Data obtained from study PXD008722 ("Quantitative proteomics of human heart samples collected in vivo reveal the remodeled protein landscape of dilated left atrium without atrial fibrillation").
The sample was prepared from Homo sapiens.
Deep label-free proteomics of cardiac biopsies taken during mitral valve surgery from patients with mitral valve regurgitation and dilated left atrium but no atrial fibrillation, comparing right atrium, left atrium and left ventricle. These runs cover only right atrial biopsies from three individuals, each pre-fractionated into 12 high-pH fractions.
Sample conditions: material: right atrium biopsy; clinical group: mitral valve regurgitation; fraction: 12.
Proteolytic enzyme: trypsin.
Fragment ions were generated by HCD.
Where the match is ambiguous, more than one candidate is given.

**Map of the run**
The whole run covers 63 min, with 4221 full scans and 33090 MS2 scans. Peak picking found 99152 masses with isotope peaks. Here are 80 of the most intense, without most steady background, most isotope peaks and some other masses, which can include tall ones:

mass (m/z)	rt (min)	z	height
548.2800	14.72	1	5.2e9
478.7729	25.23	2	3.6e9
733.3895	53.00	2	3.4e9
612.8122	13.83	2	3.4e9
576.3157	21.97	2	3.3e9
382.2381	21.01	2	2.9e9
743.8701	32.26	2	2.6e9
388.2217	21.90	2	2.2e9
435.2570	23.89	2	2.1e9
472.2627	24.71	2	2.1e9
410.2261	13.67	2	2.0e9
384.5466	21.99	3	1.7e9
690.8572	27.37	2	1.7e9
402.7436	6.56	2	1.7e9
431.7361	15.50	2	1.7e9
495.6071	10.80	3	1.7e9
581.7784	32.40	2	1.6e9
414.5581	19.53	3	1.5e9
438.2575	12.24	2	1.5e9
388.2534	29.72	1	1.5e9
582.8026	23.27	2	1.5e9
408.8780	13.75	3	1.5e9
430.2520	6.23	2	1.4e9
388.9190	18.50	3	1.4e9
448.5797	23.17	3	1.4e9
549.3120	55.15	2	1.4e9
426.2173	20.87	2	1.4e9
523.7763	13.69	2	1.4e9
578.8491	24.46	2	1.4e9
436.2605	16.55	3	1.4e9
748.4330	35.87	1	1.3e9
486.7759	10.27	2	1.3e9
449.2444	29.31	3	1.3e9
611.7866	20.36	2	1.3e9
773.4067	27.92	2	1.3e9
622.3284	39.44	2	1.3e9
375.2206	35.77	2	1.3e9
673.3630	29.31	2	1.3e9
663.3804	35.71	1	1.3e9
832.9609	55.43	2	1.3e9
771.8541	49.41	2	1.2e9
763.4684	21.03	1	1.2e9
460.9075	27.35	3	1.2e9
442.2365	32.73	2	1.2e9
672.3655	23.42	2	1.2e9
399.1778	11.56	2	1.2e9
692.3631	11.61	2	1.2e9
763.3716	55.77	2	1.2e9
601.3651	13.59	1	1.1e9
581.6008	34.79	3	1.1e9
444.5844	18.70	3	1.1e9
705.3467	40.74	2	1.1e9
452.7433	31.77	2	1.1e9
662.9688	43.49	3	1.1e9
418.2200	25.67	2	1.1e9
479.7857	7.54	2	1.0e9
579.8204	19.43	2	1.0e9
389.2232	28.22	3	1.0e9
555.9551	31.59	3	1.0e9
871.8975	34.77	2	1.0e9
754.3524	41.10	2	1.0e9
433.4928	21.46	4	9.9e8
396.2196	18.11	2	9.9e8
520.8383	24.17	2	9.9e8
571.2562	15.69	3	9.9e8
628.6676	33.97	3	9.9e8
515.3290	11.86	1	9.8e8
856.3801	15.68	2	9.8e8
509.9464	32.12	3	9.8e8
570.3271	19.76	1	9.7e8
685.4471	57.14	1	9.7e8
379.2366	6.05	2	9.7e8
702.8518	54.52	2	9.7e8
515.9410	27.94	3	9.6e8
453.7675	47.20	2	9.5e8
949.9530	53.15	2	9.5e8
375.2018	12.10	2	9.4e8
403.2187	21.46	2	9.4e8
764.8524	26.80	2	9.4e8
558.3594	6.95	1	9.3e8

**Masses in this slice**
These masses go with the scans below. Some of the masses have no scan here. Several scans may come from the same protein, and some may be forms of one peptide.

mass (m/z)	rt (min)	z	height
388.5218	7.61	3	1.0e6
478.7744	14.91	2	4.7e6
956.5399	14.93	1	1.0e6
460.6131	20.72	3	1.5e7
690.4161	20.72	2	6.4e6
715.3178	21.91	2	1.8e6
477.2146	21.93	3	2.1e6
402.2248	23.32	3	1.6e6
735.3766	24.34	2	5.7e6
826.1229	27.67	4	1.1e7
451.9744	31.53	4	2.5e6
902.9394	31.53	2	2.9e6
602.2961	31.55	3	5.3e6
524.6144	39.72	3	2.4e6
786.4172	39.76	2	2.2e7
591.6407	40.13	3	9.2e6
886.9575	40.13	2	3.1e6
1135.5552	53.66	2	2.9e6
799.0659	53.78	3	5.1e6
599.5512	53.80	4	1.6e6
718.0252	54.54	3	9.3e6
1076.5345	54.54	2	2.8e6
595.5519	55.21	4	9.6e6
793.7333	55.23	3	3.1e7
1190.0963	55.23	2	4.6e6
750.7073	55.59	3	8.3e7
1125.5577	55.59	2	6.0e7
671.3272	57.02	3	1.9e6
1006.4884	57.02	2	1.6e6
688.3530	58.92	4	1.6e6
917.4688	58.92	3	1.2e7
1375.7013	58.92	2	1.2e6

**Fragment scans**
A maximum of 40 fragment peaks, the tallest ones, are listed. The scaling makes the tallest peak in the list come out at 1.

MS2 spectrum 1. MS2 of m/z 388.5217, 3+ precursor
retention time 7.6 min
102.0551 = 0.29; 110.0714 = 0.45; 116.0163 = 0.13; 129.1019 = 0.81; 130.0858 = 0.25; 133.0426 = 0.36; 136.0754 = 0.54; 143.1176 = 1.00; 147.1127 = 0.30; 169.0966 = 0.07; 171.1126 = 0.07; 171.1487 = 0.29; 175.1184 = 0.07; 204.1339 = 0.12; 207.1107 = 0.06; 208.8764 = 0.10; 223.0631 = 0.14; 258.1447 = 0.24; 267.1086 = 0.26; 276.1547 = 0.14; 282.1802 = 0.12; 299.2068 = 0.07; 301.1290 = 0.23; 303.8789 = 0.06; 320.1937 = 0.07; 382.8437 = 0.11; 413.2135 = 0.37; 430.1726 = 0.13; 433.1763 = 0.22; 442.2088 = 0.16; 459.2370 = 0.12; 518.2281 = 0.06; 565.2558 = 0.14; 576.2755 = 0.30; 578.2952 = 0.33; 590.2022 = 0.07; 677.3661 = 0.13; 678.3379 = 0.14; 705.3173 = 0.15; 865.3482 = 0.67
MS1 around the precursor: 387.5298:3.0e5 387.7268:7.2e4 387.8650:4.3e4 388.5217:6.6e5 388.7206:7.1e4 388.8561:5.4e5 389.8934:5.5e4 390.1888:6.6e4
Suggested sequence: KGIC[Carbamidomethyl]EYHEK
P(correct): 99%
Close rivals: none
Matched peaks: {"immonium E": 102.0551, "immonium H": 110.0714, "y1-H2O": 129.1019, "y1-NH3": 130.0858, "immonium C(cam)": 133.0426, "immonium Y": 136.0754, "int. GI-CO": 143.1176, "y1": 147.1127, "b2-NH3": 169.0966, "int. GI": 171.1126, "y3 2+": 207.1107, "y2-H2O": 258.1447, "int. HE": 267.1086, "y2": 276.1547, "b3-NH3": 282.1802, "b3": 299.2068, "int. YH": 301.1290, "parent-NH3 3+": 382.8437, "y3": 413.2135, "int. EYH": 430.1726, "y6 2+": 433.1763, "b4-NH3": 442.2088, "b4": 459.2370, "y8 2+": 518.2281, "y4": 576.2755, "int. C[Carbamidomethyl]EYH": 590.2022, "y5": 705.3173, "y6": 865.3482}

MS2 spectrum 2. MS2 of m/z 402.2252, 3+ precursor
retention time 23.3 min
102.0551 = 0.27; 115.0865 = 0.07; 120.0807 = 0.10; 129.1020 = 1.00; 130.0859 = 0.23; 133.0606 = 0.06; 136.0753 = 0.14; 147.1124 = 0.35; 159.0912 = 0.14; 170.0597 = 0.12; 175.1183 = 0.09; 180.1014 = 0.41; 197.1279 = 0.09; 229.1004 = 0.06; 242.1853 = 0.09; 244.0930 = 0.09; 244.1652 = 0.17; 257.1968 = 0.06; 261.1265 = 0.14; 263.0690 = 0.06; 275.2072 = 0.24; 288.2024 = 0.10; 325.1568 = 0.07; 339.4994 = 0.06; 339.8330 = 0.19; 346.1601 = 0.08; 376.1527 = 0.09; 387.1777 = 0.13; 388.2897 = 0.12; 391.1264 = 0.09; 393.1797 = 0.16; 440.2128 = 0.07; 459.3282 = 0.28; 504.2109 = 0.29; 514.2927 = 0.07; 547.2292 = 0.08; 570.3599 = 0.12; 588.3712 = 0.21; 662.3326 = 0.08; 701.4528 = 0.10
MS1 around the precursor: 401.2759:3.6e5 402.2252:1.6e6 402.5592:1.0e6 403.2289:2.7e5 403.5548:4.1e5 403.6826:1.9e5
Suggested sequence: LM[Oxidation]DQLEALKK
P(correct): 99%
Close rivals: none
Matched peaks: {"immonium E": 102.0551, "y1-H2O": 129.1020, "y1-NH3": 130.0859, "y1": 147.1124, "b2-CH4SO": 197.1279, "y2-H2O": 257.1968, "b2": 261.1265, "y2": 275.2072, "b3": 376.1527, "y3": 388.2897, "int. M[Oxidation]DQ": 391.1264, "b4-CH4SO": 440.2128, "y4": 459.3282, "b4": 504.2109, "y5-H2O": 570.3599, "y5": 588.3712, "y6": 701.4528}

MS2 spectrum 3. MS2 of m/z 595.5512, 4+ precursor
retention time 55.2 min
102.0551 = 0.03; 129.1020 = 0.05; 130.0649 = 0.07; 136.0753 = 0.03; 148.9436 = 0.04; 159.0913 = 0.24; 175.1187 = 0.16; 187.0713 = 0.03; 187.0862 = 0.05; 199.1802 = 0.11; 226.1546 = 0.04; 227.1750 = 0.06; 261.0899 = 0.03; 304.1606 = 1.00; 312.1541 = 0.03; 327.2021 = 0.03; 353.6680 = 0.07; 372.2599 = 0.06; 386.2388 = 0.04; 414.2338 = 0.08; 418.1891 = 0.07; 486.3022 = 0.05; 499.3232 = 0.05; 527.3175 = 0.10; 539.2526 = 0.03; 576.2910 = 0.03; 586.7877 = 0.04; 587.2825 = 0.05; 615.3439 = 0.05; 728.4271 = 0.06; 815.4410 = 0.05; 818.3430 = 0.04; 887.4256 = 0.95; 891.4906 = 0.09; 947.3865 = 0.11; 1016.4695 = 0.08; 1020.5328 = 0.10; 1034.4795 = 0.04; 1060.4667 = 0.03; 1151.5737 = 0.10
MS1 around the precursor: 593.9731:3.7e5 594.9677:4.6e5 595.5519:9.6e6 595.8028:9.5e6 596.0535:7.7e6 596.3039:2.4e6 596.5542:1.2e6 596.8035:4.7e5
Suggested sequence: N[Deamidated]KGIIWGEDTLMEYLENPKK
P(correct): 85%
Close rivals: something unlisted, probability 15%
Matched peaks: {"immonium E": 102.0551, "y1-H2O": 129.1020, "immonium Y": 136.0753, "immonium W": 159.0913, "y3": 372.2599, "a4": 386.2388, "b4": 414.2338, "y4": 486.3022, "a5": 499.3232, "b5": 527.3175, "y9 2+": 576.2910, "y5": 615.3439, "y6": 728.4271, "y7": 891.4906, "y8": 1020.5328, "y9": 1151.5737}

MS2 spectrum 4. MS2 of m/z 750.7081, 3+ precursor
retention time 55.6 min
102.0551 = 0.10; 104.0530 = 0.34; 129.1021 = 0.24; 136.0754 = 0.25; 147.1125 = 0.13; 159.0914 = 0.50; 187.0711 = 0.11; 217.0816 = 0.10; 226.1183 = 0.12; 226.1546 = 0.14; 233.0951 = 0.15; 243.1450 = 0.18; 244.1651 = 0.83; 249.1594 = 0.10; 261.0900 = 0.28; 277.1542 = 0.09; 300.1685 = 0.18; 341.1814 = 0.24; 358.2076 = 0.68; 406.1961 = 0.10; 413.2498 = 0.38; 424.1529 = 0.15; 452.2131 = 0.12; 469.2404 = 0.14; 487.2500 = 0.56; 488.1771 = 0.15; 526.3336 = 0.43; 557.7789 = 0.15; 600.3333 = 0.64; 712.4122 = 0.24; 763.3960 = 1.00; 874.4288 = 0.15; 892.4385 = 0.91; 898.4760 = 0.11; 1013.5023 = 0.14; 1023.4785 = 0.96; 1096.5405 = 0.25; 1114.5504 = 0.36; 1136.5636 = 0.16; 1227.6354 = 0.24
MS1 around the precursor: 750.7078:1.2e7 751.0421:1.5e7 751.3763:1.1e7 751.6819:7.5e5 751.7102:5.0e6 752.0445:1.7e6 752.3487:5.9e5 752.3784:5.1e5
Suggested sequence: NKGIIWGEDTLMEYLENPK
P(correct): 99%
Close rivals: none
Matched peaks: {"immonium E": 102.0551, "immonium M": 104.0530, "y1-H2O": 129.1021, "immonium Y": 136.0754, "y1": 147.1125, "immonium W": 159.0914, "int. GE": 187.0711, "int. DT": 217.0816, "b2-NH3": 226.1183, "y2-H2O": 226.1546, "int. ME-CO": 233.0951, "b2": 243.1450, "y2": 244.1651, "int. YL-CO": 249.1594, "int. ME": 261.0900, "int. YL": 277.1542, "b3": 300.1685, "y3-NH3": 341.1814, "y3": 358.2076, "int. EYL": 406.1961, "b4": 413.2498, "int. MEY": 424.1529, "y4-H2O": 469.2404, "y4": 487.2500, "int. WGED": 488.1771, "b5": 526.3336, "b10 2+": 557.7789, "y5": 600.3333, "b6": 712.4122, "y6": 763.3960, "y7-H2O": 874.4288, "y7": 892.4385, "b8": 898.4760, "b9": 1013.5023, "y8": 1023.4785, "b10-H2O": 1096.5405, "b10": 1114.5504, "y9": 1136.5636, "b11": 1227.6354}

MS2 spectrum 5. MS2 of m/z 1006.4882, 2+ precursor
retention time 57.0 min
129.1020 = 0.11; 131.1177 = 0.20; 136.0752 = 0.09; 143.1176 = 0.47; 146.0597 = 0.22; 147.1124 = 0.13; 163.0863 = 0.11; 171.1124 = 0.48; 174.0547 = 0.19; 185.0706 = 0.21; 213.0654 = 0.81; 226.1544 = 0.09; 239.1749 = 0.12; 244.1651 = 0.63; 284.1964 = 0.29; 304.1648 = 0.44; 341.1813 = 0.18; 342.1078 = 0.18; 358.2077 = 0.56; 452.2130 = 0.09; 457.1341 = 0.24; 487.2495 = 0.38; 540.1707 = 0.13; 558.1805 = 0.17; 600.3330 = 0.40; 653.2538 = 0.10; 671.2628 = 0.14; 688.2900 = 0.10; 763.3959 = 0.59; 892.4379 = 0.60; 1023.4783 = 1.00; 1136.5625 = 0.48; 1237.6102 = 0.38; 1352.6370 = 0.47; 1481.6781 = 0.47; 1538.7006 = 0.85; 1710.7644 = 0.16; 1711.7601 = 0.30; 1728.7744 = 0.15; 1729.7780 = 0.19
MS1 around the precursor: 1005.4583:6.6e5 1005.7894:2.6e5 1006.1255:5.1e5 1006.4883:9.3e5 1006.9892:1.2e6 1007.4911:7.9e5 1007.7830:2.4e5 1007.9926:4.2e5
Against scan 4, this peptide measures about 238.14 Da lighter. The peaks in common include scan 4's y2, y3, y4, y5, y6, y7, y8 and y9.
Suggested sequence: GIIW[Trp->Kynurenin]GEDTLMEYLENPK
P(correct): 90%
Close rivals: none
Matched peaks: {"y1-H2O": 129.1020, "immonium Y": 136.0752, "a2": 143.1176, "y1": 147.1124, "b2": 171.1124, "y2-H2O": 226.1544, "y2": 244.1651, "b3": 284.1964, "int. IW[Trp->Kynurenin]": 304.1648, "y3-NH3": 341.1813, "y3": 358.2077, "y4": 487.2495, "y5": 600.3330, "y6": 763.3959, "y7": 892.4379, "y8": 1023.4783, "y9": 1136.5625, "y10": 1237.6102, "y11": 1352.6370, "y12": 1481.6781, "y13": 1538.7006, "y14-H2O": 1710.7644, "y14-NH3": 1711.7601, "y14": 1728.7744, "y14 iso1": 1729.7780}

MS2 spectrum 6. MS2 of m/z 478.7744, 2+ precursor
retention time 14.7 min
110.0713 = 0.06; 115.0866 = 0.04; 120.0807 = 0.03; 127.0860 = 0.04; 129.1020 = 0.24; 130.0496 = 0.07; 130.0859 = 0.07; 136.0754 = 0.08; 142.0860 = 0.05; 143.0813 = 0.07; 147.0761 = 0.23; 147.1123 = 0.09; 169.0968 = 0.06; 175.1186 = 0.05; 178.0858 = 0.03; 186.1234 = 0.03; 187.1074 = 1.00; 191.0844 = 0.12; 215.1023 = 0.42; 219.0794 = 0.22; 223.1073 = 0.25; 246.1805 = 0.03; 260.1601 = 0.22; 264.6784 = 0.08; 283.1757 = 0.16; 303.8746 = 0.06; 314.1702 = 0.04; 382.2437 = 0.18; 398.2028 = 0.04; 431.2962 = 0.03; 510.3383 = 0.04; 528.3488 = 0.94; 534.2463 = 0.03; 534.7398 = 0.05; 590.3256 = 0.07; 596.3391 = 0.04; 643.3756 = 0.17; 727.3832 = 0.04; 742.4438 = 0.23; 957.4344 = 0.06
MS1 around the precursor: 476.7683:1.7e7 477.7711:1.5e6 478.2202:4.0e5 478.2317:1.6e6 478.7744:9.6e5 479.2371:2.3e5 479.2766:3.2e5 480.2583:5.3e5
Suggested sequence: DVVDPGKVK
P(correct): 99%
Close rivals: none
Matched peaks: {"y1-H2O": 129.1020, "y1-NH3": 130.0859, "y1": 147.1123, "int. GK": 186.1234, "a2": 187.1074, "b2": 215.1023, "y2": 246.1805, "y5 2+": 264.6784, "int. PGK": 283.1757, "b3": 314.1702, "int. PGKV": 382.2437, "int. DPGK": 398.2028, "y4": 431.2962, "y5": 528.3488, "y6": 643.3756, "y7": 742.4438}

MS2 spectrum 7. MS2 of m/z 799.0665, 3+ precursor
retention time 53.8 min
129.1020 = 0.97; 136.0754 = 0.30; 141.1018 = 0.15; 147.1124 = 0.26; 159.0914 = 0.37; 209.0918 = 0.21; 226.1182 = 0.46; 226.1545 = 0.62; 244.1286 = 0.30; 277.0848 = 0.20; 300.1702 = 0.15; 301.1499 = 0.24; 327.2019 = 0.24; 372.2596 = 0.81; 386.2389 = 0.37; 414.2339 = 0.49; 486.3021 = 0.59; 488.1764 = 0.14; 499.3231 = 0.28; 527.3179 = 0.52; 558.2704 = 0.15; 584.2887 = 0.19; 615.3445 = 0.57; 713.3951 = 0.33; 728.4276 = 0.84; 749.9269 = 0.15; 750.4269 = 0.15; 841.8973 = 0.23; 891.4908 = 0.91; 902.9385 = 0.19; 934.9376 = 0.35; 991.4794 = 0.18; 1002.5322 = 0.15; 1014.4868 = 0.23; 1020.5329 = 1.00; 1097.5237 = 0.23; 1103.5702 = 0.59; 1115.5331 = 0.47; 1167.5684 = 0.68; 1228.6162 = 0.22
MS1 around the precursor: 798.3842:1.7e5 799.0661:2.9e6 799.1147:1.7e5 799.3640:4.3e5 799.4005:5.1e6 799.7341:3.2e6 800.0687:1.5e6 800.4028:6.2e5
Compared with scan 3, the neutral mass is about 16.00 Da heavier. The peaks in common include that scan's b4, b5, y3, y4, y5, y6, y7 and y8. Moved by the same mass, divided by the ion's charge: that scan's y9 to 1167.5684, y9 2+ to 584.2887.
Suggested sequence: N[Deamidated]KGIIWGEDTLM[Oxidation]EYLENPKK
P(correct): 98%
Close rivals: none
Matched peaks: {"y1-H2O": 129.1020, "immonium Y": 136.0754, "y1": 147.1124, "immonium W": 159.0914, "b2-H2O": 226.1182, "int. PK": 226.1545, "b2": 244.1286, "int. M[Oxidation]E": 277.0848, "int. IW": 300.1702, "b3": 301.1499, "y3": 372.2596, "a4": 386.2389, "b4": 414.2339, "y4": 486.3021, "int. WGED": 488.1764, "a5": 499.3231, "b5": 527.3179, "b10 2+": 558.2704, "y9 2+": 584.2887, "y5": 615.3445, "b6": 713.3951, "y6": 728.4276, "y14 2+": 841.8973, "y7": 891.4908, "y15-CH4SO 2+": 902.9385, "y15 2+": 934.9376, "y16 2+": 991.4794, "b9": 1014.4868, "y8": 1020.5329, "b10-H2O": 1097.5237, "y9-CH4SO": 1103.5702, "b10": 1115.5331, "y9": 1167.5684, "b11": 1228.6162}

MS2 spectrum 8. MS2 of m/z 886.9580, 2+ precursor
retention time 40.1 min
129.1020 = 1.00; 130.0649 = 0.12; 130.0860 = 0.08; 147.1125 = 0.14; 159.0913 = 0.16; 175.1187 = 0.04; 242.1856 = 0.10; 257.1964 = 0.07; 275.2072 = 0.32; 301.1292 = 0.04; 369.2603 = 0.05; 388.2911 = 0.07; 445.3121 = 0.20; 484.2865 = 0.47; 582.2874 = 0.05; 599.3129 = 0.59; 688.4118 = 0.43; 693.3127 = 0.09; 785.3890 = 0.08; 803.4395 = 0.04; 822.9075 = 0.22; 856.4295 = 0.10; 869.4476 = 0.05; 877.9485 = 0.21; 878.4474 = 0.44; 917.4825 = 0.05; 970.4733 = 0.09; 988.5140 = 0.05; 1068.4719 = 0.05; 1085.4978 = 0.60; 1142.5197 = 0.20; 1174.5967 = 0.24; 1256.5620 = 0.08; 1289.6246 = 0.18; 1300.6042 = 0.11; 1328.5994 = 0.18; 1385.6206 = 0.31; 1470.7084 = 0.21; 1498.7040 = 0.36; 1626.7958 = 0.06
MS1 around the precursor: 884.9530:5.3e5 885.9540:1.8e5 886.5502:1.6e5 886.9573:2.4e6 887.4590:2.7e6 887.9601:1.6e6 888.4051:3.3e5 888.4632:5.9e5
Suggested sequence: RIVDDWANDGWGLKK
P(correct): 99%
Close rivals: none
Matched peaks: {"y1-H2O": 129.1020, "y1-NH3": 130.0860, "y1": 147.1125, "immonium W": 159.0913, "int. LK": 242.1856, "y2-H2O": 257.1964, "y2": 275.2072, "int. GWG": 301.1292, "b3": 369.2603, "y3": 388.2911, "y4": 445.3121, "b4": 484.2865, "b5-NH3": 582.2874, "b5": 599.3129, "y6": 688.4118, "b12 2+": 693.3127, "b6": 785.3890, "y7": 803.4395, "b7": 856.4295, "parent-H2O 2+": 877.9485, "parent-NH3 2+": 878.4474, "y8": 917.4825, "b8": 970.4733, "y9": 988.5140, "b9-NH3": 1068.4719, "b9": 1085.4978, "b10": 1142.5197, "y10": 1174.5967, "y11": 1289.6246, "a11": 1300.6042, "b11": 1328.5994, "b12": 1385.6206, "a13": 1470.7084, "b13": 1498.7040, "b14": 1626.7958}

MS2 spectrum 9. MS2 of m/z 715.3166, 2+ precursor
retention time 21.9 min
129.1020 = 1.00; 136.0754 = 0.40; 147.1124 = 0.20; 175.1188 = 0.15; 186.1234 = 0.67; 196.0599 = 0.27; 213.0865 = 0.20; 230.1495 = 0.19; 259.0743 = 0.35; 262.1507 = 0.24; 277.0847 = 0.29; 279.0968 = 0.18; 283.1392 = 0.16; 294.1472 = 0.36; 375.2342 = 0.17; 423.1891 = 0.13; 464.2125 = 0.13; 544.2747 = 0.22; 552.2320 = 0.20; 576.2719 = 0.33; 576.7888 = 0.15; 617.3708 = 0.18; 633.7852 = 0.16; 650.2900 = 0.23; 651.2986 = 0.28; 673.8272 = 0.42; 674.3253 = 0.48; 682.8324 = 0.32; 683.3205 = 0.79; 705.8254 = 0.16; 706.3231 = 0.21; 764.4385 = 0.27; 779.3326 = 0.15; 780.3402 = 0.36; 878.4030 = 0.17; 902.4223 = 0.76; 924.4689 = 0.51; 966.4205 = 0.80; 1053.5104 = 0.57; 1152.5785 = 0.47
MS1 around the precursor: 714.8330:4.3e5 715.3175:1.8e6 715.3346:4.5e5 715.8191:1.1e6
Suggested sequence: YDGKWEVEEM[Oxidation]K
P(correct): 99%
Close rivals: none
Matched peaks: {"y1-H2O": 129.1020, "immonium Y": 136.0754, "y1": 147.1124, "y2-CH4SO": 230.1495, "b2": 279.0968, "y2": 294.1472, "y3": 423.1891, "b4": 464.2125, "y9-CH4SO 2+": 544.2747, "y4": 552.2320, "y9 2+": 576.2719, "y10 2+": 633.7852, "b5": 650.2900, "y5": 651.2986, "parent-CH4SO 2+": 683.3205, "b6": 779.3326, "y6": 780.3402, "b7": 878.4030, "y7-CH4SO": 902.4223, "y7": 966.4205}

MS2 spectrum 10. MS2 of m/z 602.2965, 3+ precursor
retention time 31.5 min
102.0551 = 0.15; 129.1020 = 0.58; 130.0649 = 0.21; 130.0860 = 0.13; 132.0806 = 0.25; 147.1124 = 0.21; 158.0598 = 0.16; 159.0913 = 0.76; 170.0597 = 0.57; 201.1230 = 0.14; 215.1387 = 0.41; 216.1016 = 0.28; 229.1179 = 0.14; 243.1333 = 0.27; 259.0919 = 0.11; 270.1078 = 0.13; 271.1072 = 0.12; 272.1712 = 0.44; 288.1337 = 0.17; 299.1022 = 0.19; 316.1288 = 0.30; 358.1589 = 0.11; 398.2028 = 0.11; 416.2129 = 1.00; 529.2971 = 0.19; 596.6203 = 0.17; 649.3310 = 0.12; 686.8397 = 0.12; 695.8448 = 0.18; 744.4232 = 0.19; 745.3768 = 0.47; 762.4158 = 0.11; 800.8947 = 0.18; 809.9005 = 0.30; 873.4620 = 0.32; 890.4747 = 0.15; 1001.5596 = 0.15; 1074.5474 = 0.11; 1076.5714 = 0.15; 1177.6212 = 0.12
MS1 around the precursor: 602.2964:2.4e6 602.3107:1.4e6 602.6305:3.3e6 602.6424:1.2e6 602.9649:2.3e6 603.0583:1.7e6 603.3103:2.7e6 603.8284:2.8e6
Suggested sequence: WEVEEMKESKLPGDK
P(correct): 99%
Close rivals: none
Matched peaks: {"immonium E": 102.0551, "y1-H2O": 129.1020, "y1-NH3": 130.0860, "y1": 147.1124, "immonium W": 159.0913, "int. EV-CO": 201.1230, "int. EV": 229.1179, "int. EE": 259.0919, "int. PGD": 270.1078, "a2": 288.1337, "b2": 316.1288, "int. EVE": 358.1589, "y4-H2O": 398.2028, "y4": 416.2129, "y5": 529.2971, "parent-NH3 3+": 596.6203, "y12 2+": 695.8448, "y7": 744.4232, "y13 2+": 745.3768, "y14-H2O 2+": 800.8947, "y14 2+": 809.9005, "y8": 873.4620, "y9": 1001.5596}
Further peaks fit a co-eluting peptide: LEEAGGATSVQIEMNKK (3+, m/z 602.31): b2 243.1333, y5 649.3310, y6 762.4158, y7 890.4747, y9 1076.5714, y10 1177.6212

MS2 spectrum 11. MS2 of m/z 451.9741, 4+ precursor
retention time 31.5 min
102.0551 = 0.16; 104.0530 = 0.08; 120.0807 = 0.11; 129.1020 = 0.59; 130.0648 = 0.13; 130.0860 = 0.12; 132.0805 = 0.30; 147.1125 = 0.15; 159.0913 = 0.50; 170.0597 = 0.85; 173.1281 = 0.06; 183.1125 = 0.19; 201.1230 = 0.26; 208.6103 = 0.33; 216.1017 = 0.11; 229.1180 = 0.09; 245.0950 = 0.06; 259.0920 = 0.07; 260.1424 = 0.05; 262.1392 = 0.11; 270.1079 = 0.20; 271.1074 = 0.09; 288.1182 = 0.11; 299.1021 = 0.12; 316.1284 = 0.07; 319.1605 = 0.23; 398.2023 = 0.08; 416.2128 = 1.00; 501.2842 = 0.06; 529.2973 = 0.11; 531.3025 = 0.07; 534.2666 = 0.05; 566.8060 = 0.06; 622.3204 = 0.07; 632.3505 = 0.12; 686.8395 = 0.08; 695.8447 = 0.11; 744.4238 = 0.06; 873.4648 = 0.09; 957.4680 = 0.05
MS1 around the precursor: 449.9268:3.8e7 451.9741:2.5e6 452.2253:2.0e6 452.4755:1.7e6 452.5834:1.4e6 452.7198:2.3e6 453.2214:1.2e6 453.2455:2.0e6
Same neutral mass as scan 10, at another charge and at about the same time. Recurring here: scan 10's b2, y1, y4, y5, y7, y8 and y12 2+.
Suggested sequence: WEVEEMKESKLPGDK
P(correct): 99%
Close rivals: none
Matched peaks: {"immonium E": 102.0551, "immonium M": 104.0530, "y1-H2O": 129.1020, "y1-NH3": 130.0860, "y1": 147.1125, "immonium W": 159.0913, "int. EV-CO": 201.1230, "y4 2+": 208.6103, "int. EV": 229.1180, "int. EE": 259.0920, "int. MK": 260.1424, "y2": 262.1392, "int. PGD": 270.1079, "b2": 316.1284, "y3": 319.1605, "y4-H2O": 398.2023, "y4": 416.2128, "y9 2+": 501.2842, "y5": 529.2973, "y10 2+": 566.8060, "y11-H2O 2+": 622.3204, "y12 2+": 695.8447, "y7": 744.4238, "y8": 873.4648}

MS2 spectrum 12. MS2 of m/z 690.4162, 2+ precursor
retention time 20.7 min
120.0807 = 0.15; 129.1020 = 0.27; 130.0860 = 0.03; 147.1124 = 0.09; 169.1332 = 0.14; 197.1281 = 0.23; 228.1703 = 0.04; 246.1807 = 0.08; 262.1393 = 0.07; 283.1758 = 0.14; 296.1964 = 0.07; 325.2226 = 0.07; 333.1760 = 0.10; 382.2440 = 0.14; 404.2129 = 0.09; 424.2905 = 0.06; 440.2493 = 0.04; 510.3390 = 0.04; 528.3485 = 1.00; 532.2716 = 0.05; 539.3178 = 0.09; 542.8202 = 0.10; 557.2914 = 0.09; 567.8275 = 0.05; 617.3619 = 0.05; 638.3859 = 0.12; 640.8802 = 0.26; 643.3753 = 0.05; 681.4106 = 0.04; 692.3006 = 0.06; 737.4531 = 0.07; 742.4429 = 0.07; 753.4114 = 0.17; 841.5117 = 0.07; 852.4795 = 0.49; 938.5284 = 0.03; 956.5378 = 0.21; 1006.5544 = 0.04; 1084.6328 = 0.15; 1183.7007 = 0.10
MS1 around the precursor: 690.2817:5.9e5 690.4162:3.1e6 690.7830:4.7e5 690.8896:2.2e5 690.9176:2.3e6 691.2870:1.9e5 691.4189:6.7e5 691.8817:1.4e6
Against scan 6, the neutral mass is about 423.28 Da heavier. The peaks in common include scan 6's y1, y2, y5, y6 and y7. Shifted by that mass: scan 6's b2 to 638.3859 (b6 here), b3 to 737.4531 (b7 here).
Suggested sequence: VPVKDVVDPGKVK
P(correct): 99%
Close rivals: none
Matched peaks: {"y1-H2O": 129.1020, "y1-NH3": 130.0860, "y1": 147.1124, "a2": 169.1332, "b2": 197.1281, "y2-H2O": 228.1703, "y2": 246.1807, "int. PGK": 283.1758, "b3": 296.1964, "int. PVK": 325.2226, "int. PGKV": 382.2440, "b4": 424.2905, "int. PVKD": 440.2493, "y5": 528.3485, "b5": 539.3178, "y10 2+": 542.8202, "b11 2+": 567.8275, "b12 2+": 617.3619, "b6": 638.3859, "y12 2+": 640.8802, "y6": 643.3753, "parent-H2O 2+": 681.4106, "b7": 737.4531, "y7": 742.4429, "y8": 841.5117, "b8": 852.4795, "y9-H2O": 938.5284, "y9": 956.5378, "b10": 1006.5544, "y10": 1084.6328, "y11": 1183.7007}

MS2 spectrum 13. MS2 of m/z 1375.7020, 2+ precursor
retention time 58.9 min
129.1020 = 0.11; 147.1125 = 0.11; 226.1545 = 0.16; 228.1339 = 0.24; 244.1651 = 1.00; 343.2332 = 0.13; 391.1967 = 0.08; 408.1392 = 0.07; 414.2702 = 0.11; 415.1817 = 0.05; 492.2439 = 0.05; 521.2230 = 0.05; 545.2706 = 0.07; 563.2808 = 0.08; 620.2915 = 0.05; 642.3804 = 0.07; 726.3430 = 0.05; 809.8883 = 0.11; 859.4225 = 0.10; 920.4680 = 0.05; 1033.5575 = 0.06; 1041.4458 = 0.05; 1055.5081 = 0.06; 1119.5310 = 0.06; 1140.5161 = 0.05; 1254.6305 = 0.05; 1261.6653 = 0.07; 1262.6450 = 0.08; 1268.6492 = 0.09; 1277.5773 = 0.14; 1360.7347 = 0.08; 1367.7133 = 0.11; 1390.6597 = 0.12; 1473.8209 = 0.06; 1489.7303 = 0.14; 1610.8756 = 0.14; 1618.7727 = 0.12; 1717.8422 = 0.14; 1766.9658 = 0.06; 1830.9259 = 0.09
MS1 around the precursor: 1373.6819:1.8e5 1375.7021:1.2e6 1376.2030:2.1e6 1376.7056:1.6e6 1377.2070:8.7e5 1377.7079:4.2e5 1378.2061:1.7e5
Suggested sequence: VQYTAYEEGVHLVEVLYDEVAVPK
P(correct): 99%
Close rivals: none
Matched peaks: {"y1-H2O": 129.1020, "y1": 147.1125, "y2-H2O": 226.1545, "b2": 228.1339, "y2": 244.1651, "y3": 343.2332, "b3": 391.1967, "int. YDE": 408.1392, "y4": 414.2702, "int. EEGV": 415.1817, "b4": 492.2439, "int. LYDE": 521.2230, "b5-H2O": 545.2706, "b5": 563.2808, "y6": 642.3804, "b6": 726.3430, "b14 2+": 809.8883, "b15 2+": 859.4225, "y8": 920.4680, "y9": 1033.5575, "b9": 1041.4458, "b19 2+": 1119.5310, "b10": 1140.5161, "y11": 1261.6653, "b11": 1277.5773, "y12": 1360.7347, "b12": 1390.6597, "y13": 1473.8209, "b13": 1489.7303, "y14": 1610.8756, "b14": 1618.7727, "b15": 1717.8422, "y16": 1766.9658, "b16": 1830.9259}

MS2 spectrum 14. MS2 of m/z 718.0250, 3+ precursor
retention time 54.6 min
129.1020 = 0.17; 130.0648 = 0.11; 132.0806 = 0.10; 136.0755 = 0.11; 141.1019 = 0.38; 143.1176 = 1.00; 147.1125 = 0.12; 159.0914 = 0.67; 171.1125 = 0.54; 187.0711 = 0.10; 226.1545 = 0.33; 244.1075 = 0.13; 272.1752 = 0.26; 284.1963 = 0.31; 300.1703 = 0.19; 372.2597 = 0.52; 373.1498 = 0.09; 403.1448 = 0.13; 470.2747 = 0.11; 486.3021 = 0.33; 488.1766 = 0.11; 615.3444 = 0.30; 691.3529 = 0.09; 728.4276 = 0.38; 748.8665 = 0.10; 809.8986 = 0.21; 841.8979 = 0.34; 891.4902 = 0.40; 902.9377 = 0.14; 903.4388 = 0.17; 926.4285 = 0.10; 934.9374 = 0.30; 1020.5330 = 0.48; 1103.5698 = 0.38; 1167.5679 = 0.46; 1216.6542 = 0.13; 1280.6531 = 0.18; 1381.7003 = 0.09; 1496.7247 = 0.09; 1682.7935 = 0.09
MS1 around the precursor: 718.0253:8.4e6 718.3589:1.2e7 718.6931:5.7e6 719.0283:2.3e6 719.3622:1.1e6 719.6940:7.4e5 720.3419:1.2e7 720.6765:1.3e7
Against scan 7, the neutral mass is about 243.12 Da lighter. Recurring here: scan 7's y4, y5, y6, y7, y8, y9, y14 2+ and y15 2+. Moved by the same mass: that scan's b4 to 171.1125 (b2 here), b5 to 284.1963 (b3 here), b6 to 470.2747 (b4 here).
Suggested sequence: GIIWGEDTLM[Oxidation]EYLENPKK
P(correct): 99%
Close rivals: none
Matched peaks: {"y1-H2O": 129.1020, "immonium Y": 136.0755, "a2": 143.1176, "y1": 147.1125, "immonium W": 159.0914, "b2": 171.1125, "int. GE": 187.0711, "int. PK": 226.1545, "int. WG": 244.1075, "int. IW-CO": 272.1752, "b3": 284.1963, "int. IW": 300.1703, "y3": 372.2597, "int. WGE": 373.1498, "int. GEDT": 403.1448, "b4": 470.2747, "y4": 486.3021, "int. WGED": 488.1766, "y5": 615.3444, "y11 2+": 691.3529, "y6": 728.4276, "y12 2+": 748.8665, "y14-CH4SO 2+": 809.8986, "y14 2+": 841.8979, "y7": 891.4902, "y15-CH4SO 2+": 902.9377, "y15-CH4SO 2+ iso1": 903.4388, "y15-NH3 2+": 926.4285, "y15 2+": 934.9374, "y8": 1020.5330, "y9-CH4SO": 1103.5698, "y9": 1167.5679, "y10-CH4SO": 1216.6542, "y10": 1280.6531, "y11": 1381.7003, "y12": 1496.7247, "y14": 1682.7935}

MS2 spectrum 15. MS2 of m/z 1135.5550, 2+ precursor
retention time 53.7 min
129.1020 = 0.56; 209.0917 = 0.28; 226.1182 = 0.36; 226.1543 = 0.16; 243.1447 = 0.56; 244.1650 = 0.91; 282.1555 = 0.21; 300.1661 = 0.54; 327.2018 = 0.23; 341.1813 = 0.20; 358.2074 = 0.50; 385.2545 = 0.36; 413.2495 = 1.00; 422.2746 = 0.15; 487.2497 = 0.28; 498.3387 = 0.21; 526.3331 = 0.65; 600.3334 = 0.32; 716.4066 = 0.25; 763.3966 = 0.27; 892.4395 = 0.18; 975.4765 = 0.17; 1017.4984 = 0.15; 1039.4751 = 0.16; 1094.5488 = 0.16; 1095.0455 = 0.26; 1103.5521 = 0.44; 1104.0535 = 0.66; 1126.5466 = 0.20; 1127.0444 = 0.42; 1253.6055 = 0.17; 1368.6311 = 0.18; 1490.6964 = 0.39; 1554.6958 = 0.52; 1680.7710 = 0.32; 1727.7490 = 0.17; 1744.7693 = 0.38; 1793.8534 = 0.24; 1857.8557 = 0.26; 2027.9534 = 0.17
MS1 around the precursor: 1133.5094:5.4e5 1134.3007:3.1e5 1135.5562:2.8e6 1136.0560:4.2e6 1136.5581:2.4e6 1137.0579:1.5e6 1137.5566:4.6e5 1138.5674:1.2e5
Against scan 4, this peptide measures about 19.99 Da heavier. The peaks in common include scan 4's b4, b5, y2, y3, y4, y5, y6 and y7.
Suggested sequence: NKGIIW[Trp->Kynurenin]GEDTLM[Oxidation]EYLENPK
P(correct): 90%
Close rivals: none
Matched peaks: {"y1-H2O": 129.1020, "b2-NH3": 226.1182, "y2-H2O": 226.1543, "b2": 243.1447, "y2": 244.1650, "b3-H2O": 282.1555, "b3": 300.1661, "y3-NH3": 341.1813, "y3": 358.2074, "a4": 385.2545, "b4": 413.2495, "y4": 487.2497, "a5": 498.3387, "b5": 526.3331, "y5": 600.3334, "b6": 716.4066, "y6": 763.3966, "y7": 892.4395, "y8-CH4SO": 975.4765, "b9": 1017.4984, "y8": 1039.4751, "parent-CH4SO 2+": 1103.5521, "parent-CH4SO 2+ iso1": 1104.0535, "parent-H2O 2+": 1126.5466, "parent-NH3 2+": 1127.0444, "y10": 1253.6055, "y11": 1368.6311, "y13-CH4SO": 1490.6964, "y13": 1554.6958, "y14-CH4SO": 1680.7710, "y14-NH3": 1727.7490, "y14": 1744.7693, "y15-CH4SO": 1793.8534, "y15": 1857.8557, "y17": 2027.9534}

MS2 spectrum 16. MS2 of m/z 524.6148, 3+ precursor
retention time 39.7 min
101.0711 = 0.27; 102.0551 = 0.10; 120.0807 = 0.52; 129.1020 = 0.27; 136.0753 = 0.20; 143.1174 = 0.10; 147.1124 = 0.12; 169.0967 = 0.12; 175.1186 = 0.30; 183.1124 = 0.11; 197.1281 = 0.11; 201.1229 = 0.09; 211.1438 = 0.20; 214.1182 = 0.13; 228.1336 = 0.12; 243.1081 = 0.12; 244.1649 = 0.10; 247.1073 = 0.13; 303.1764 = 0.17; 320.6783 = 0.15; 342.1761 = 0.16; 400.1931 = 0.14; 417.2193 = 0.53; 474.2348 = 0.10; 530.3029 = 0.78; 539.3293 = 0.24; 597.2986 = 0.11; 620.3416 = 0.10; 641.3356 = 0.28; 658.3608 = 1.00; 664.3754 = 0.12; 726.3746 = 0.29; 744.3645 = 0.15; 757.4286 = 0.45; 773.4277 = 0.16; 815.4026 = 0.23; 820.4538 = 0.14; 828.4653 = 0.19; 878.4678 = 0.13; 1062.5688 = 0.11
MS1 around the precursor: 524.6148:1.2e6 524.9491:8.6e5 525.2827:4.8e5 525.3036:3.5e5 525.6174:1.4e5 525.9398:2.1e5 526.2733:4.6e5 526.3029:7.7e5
Suggested sequence: VNQPASFAVQLNGAR
P(correct): 99%
Close rivals: none
Matched peaks: {"immonium Q": 101.0711, "immonium F": 120.0807, "int. PA": 169.0967, "y1": 175.1186, "b2": 214.1182, "int. VQ": 228.1336, "int. NQ": 243.1081, "y3": 303.1764, "b3": 342.1761, "y4-NH3": 400.1931, "y4": 417.2193, "int. PASFA": 474.2348, "y5": 530.3029, "b6": 597.2986, "y6-NH3": 641.3356, "y6": 658.3608, "b7": 744.3645, "y7": 757.4286, "b8": 815.4026, "y8": 828.4653, "y10": 1062.5688}

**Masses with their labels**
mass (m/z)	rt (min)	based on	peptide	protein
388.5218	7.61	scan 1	KGIC[Carbamidomethyl]EYHEK	SUGT1
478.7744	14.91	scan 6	DVVDPGKVK	FLNC
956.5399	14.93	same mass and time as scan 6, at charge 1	DVVDPGKVK	FLNC
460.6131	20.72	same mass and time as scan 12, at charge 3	VPVKDVVDPGKVK	FLNC
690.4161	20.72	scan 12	VPVKDVVDPGKVK	FLNC
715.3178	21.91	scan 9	YDGKWEVEEM[Oxidation]K	CANX
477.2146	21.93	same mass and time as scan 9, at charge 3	YDGKWEVEEM[Oxidation]K	CANX
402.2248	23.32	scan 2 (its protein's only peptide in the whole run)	LM[Oxidation]DQLEALKK	VTA1 (rests on one peptide)
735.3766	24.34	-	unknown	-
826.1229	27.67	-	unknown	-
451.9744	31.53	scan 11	WEVEEMKESKLPGDK	CANX
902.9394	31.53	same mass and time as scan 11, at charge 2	WEVEEMKESKLPGDK	CANX
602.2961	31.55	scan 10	WEVEEMKESKLPGDK	CANX
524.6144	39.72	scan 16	VNQPASFAVQLNGAR	FLNC
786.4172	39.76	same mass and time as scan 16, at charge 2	VNQPASFAVQLNGAR	FLNC
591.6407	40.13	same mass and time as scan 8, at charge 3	RIVDDWANDGWGLKK	CANX
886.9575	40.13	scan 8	RIVDDWANDGWGLKK	CANX
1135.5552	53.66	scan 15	NKGIIW[Trp->Kynurenin]GEDTLM[Oxidation]EYLENPK	CYCS
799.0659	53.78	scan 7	N[Deamidated]KGIIWGEDTLM[Oxidation]EYLENPKK	CYCS
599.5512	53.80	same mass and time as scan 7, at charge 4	N[Deamidated]KGIIWGEDTLM[Oxidation]EYLENPKK	CYCS
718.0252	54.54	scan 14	GIIWGEDTLM[Oxidation]EYLENPKK	CYCS
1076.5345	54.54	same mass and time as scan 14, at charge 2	GIIWGEDTLM[Oxidation]EYLENPKK	CYCS
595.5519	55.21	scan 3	N[Deamidated]KGIIWGEDTLMEYLENPKK	CYCS
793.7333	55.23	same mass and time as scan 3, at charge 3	N[Deamidated]KGIIWGEDTLMEYLENPKK	CYCS
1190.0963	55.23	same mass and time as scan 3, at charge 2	N[Deamidated]KGIIWGEDTLMEYLENPKK	CYCS
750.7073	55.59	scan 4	NKGIIWGEDTLMEYLENPK	CYCS
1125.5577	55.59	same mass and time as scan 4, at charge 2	NKGIIWGEDTLMEYLENPK	CYCS
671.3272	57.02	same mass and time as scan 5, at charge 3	GIIW[Trp->Kynurenin]GEDTLMEYLENPK	CYCS
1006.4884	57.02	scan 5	GIIW[Trp->Kynurenin]GEDTLMEYLENPK	CYCS
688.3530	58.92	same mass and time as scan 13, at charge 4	VQYTAYEEGVHLVEVLYDEVAVPK	FLNC
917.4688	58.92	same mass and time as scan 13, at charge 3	VQYTAYEEGVHLVEVLYDEVAVPK	FLNC
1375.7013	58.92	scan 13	VQYTAYEEGVHLVEVLYDEVAVPK	FLNC

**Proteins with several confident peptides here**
- Scans 3, 4, 5, 7, 14 and 15: 4 peptides of Cytochrome c (CYCS, P99999). These scans cover residues 55-74 of its 105 residues.
- Scans 6, 12, 13 and 16: 4 peptides of Filamin-C (FLNC, Q14315). These scans cover residues 1314-1337, 1435-1447 and 2423-2437 of its 2725 residues.
- Scans 8, 9, 10 and 11: 3 peptides of Calnexin (CANX, P27824). These scans cover residues 100-118 and 445-459 of its 592 residues.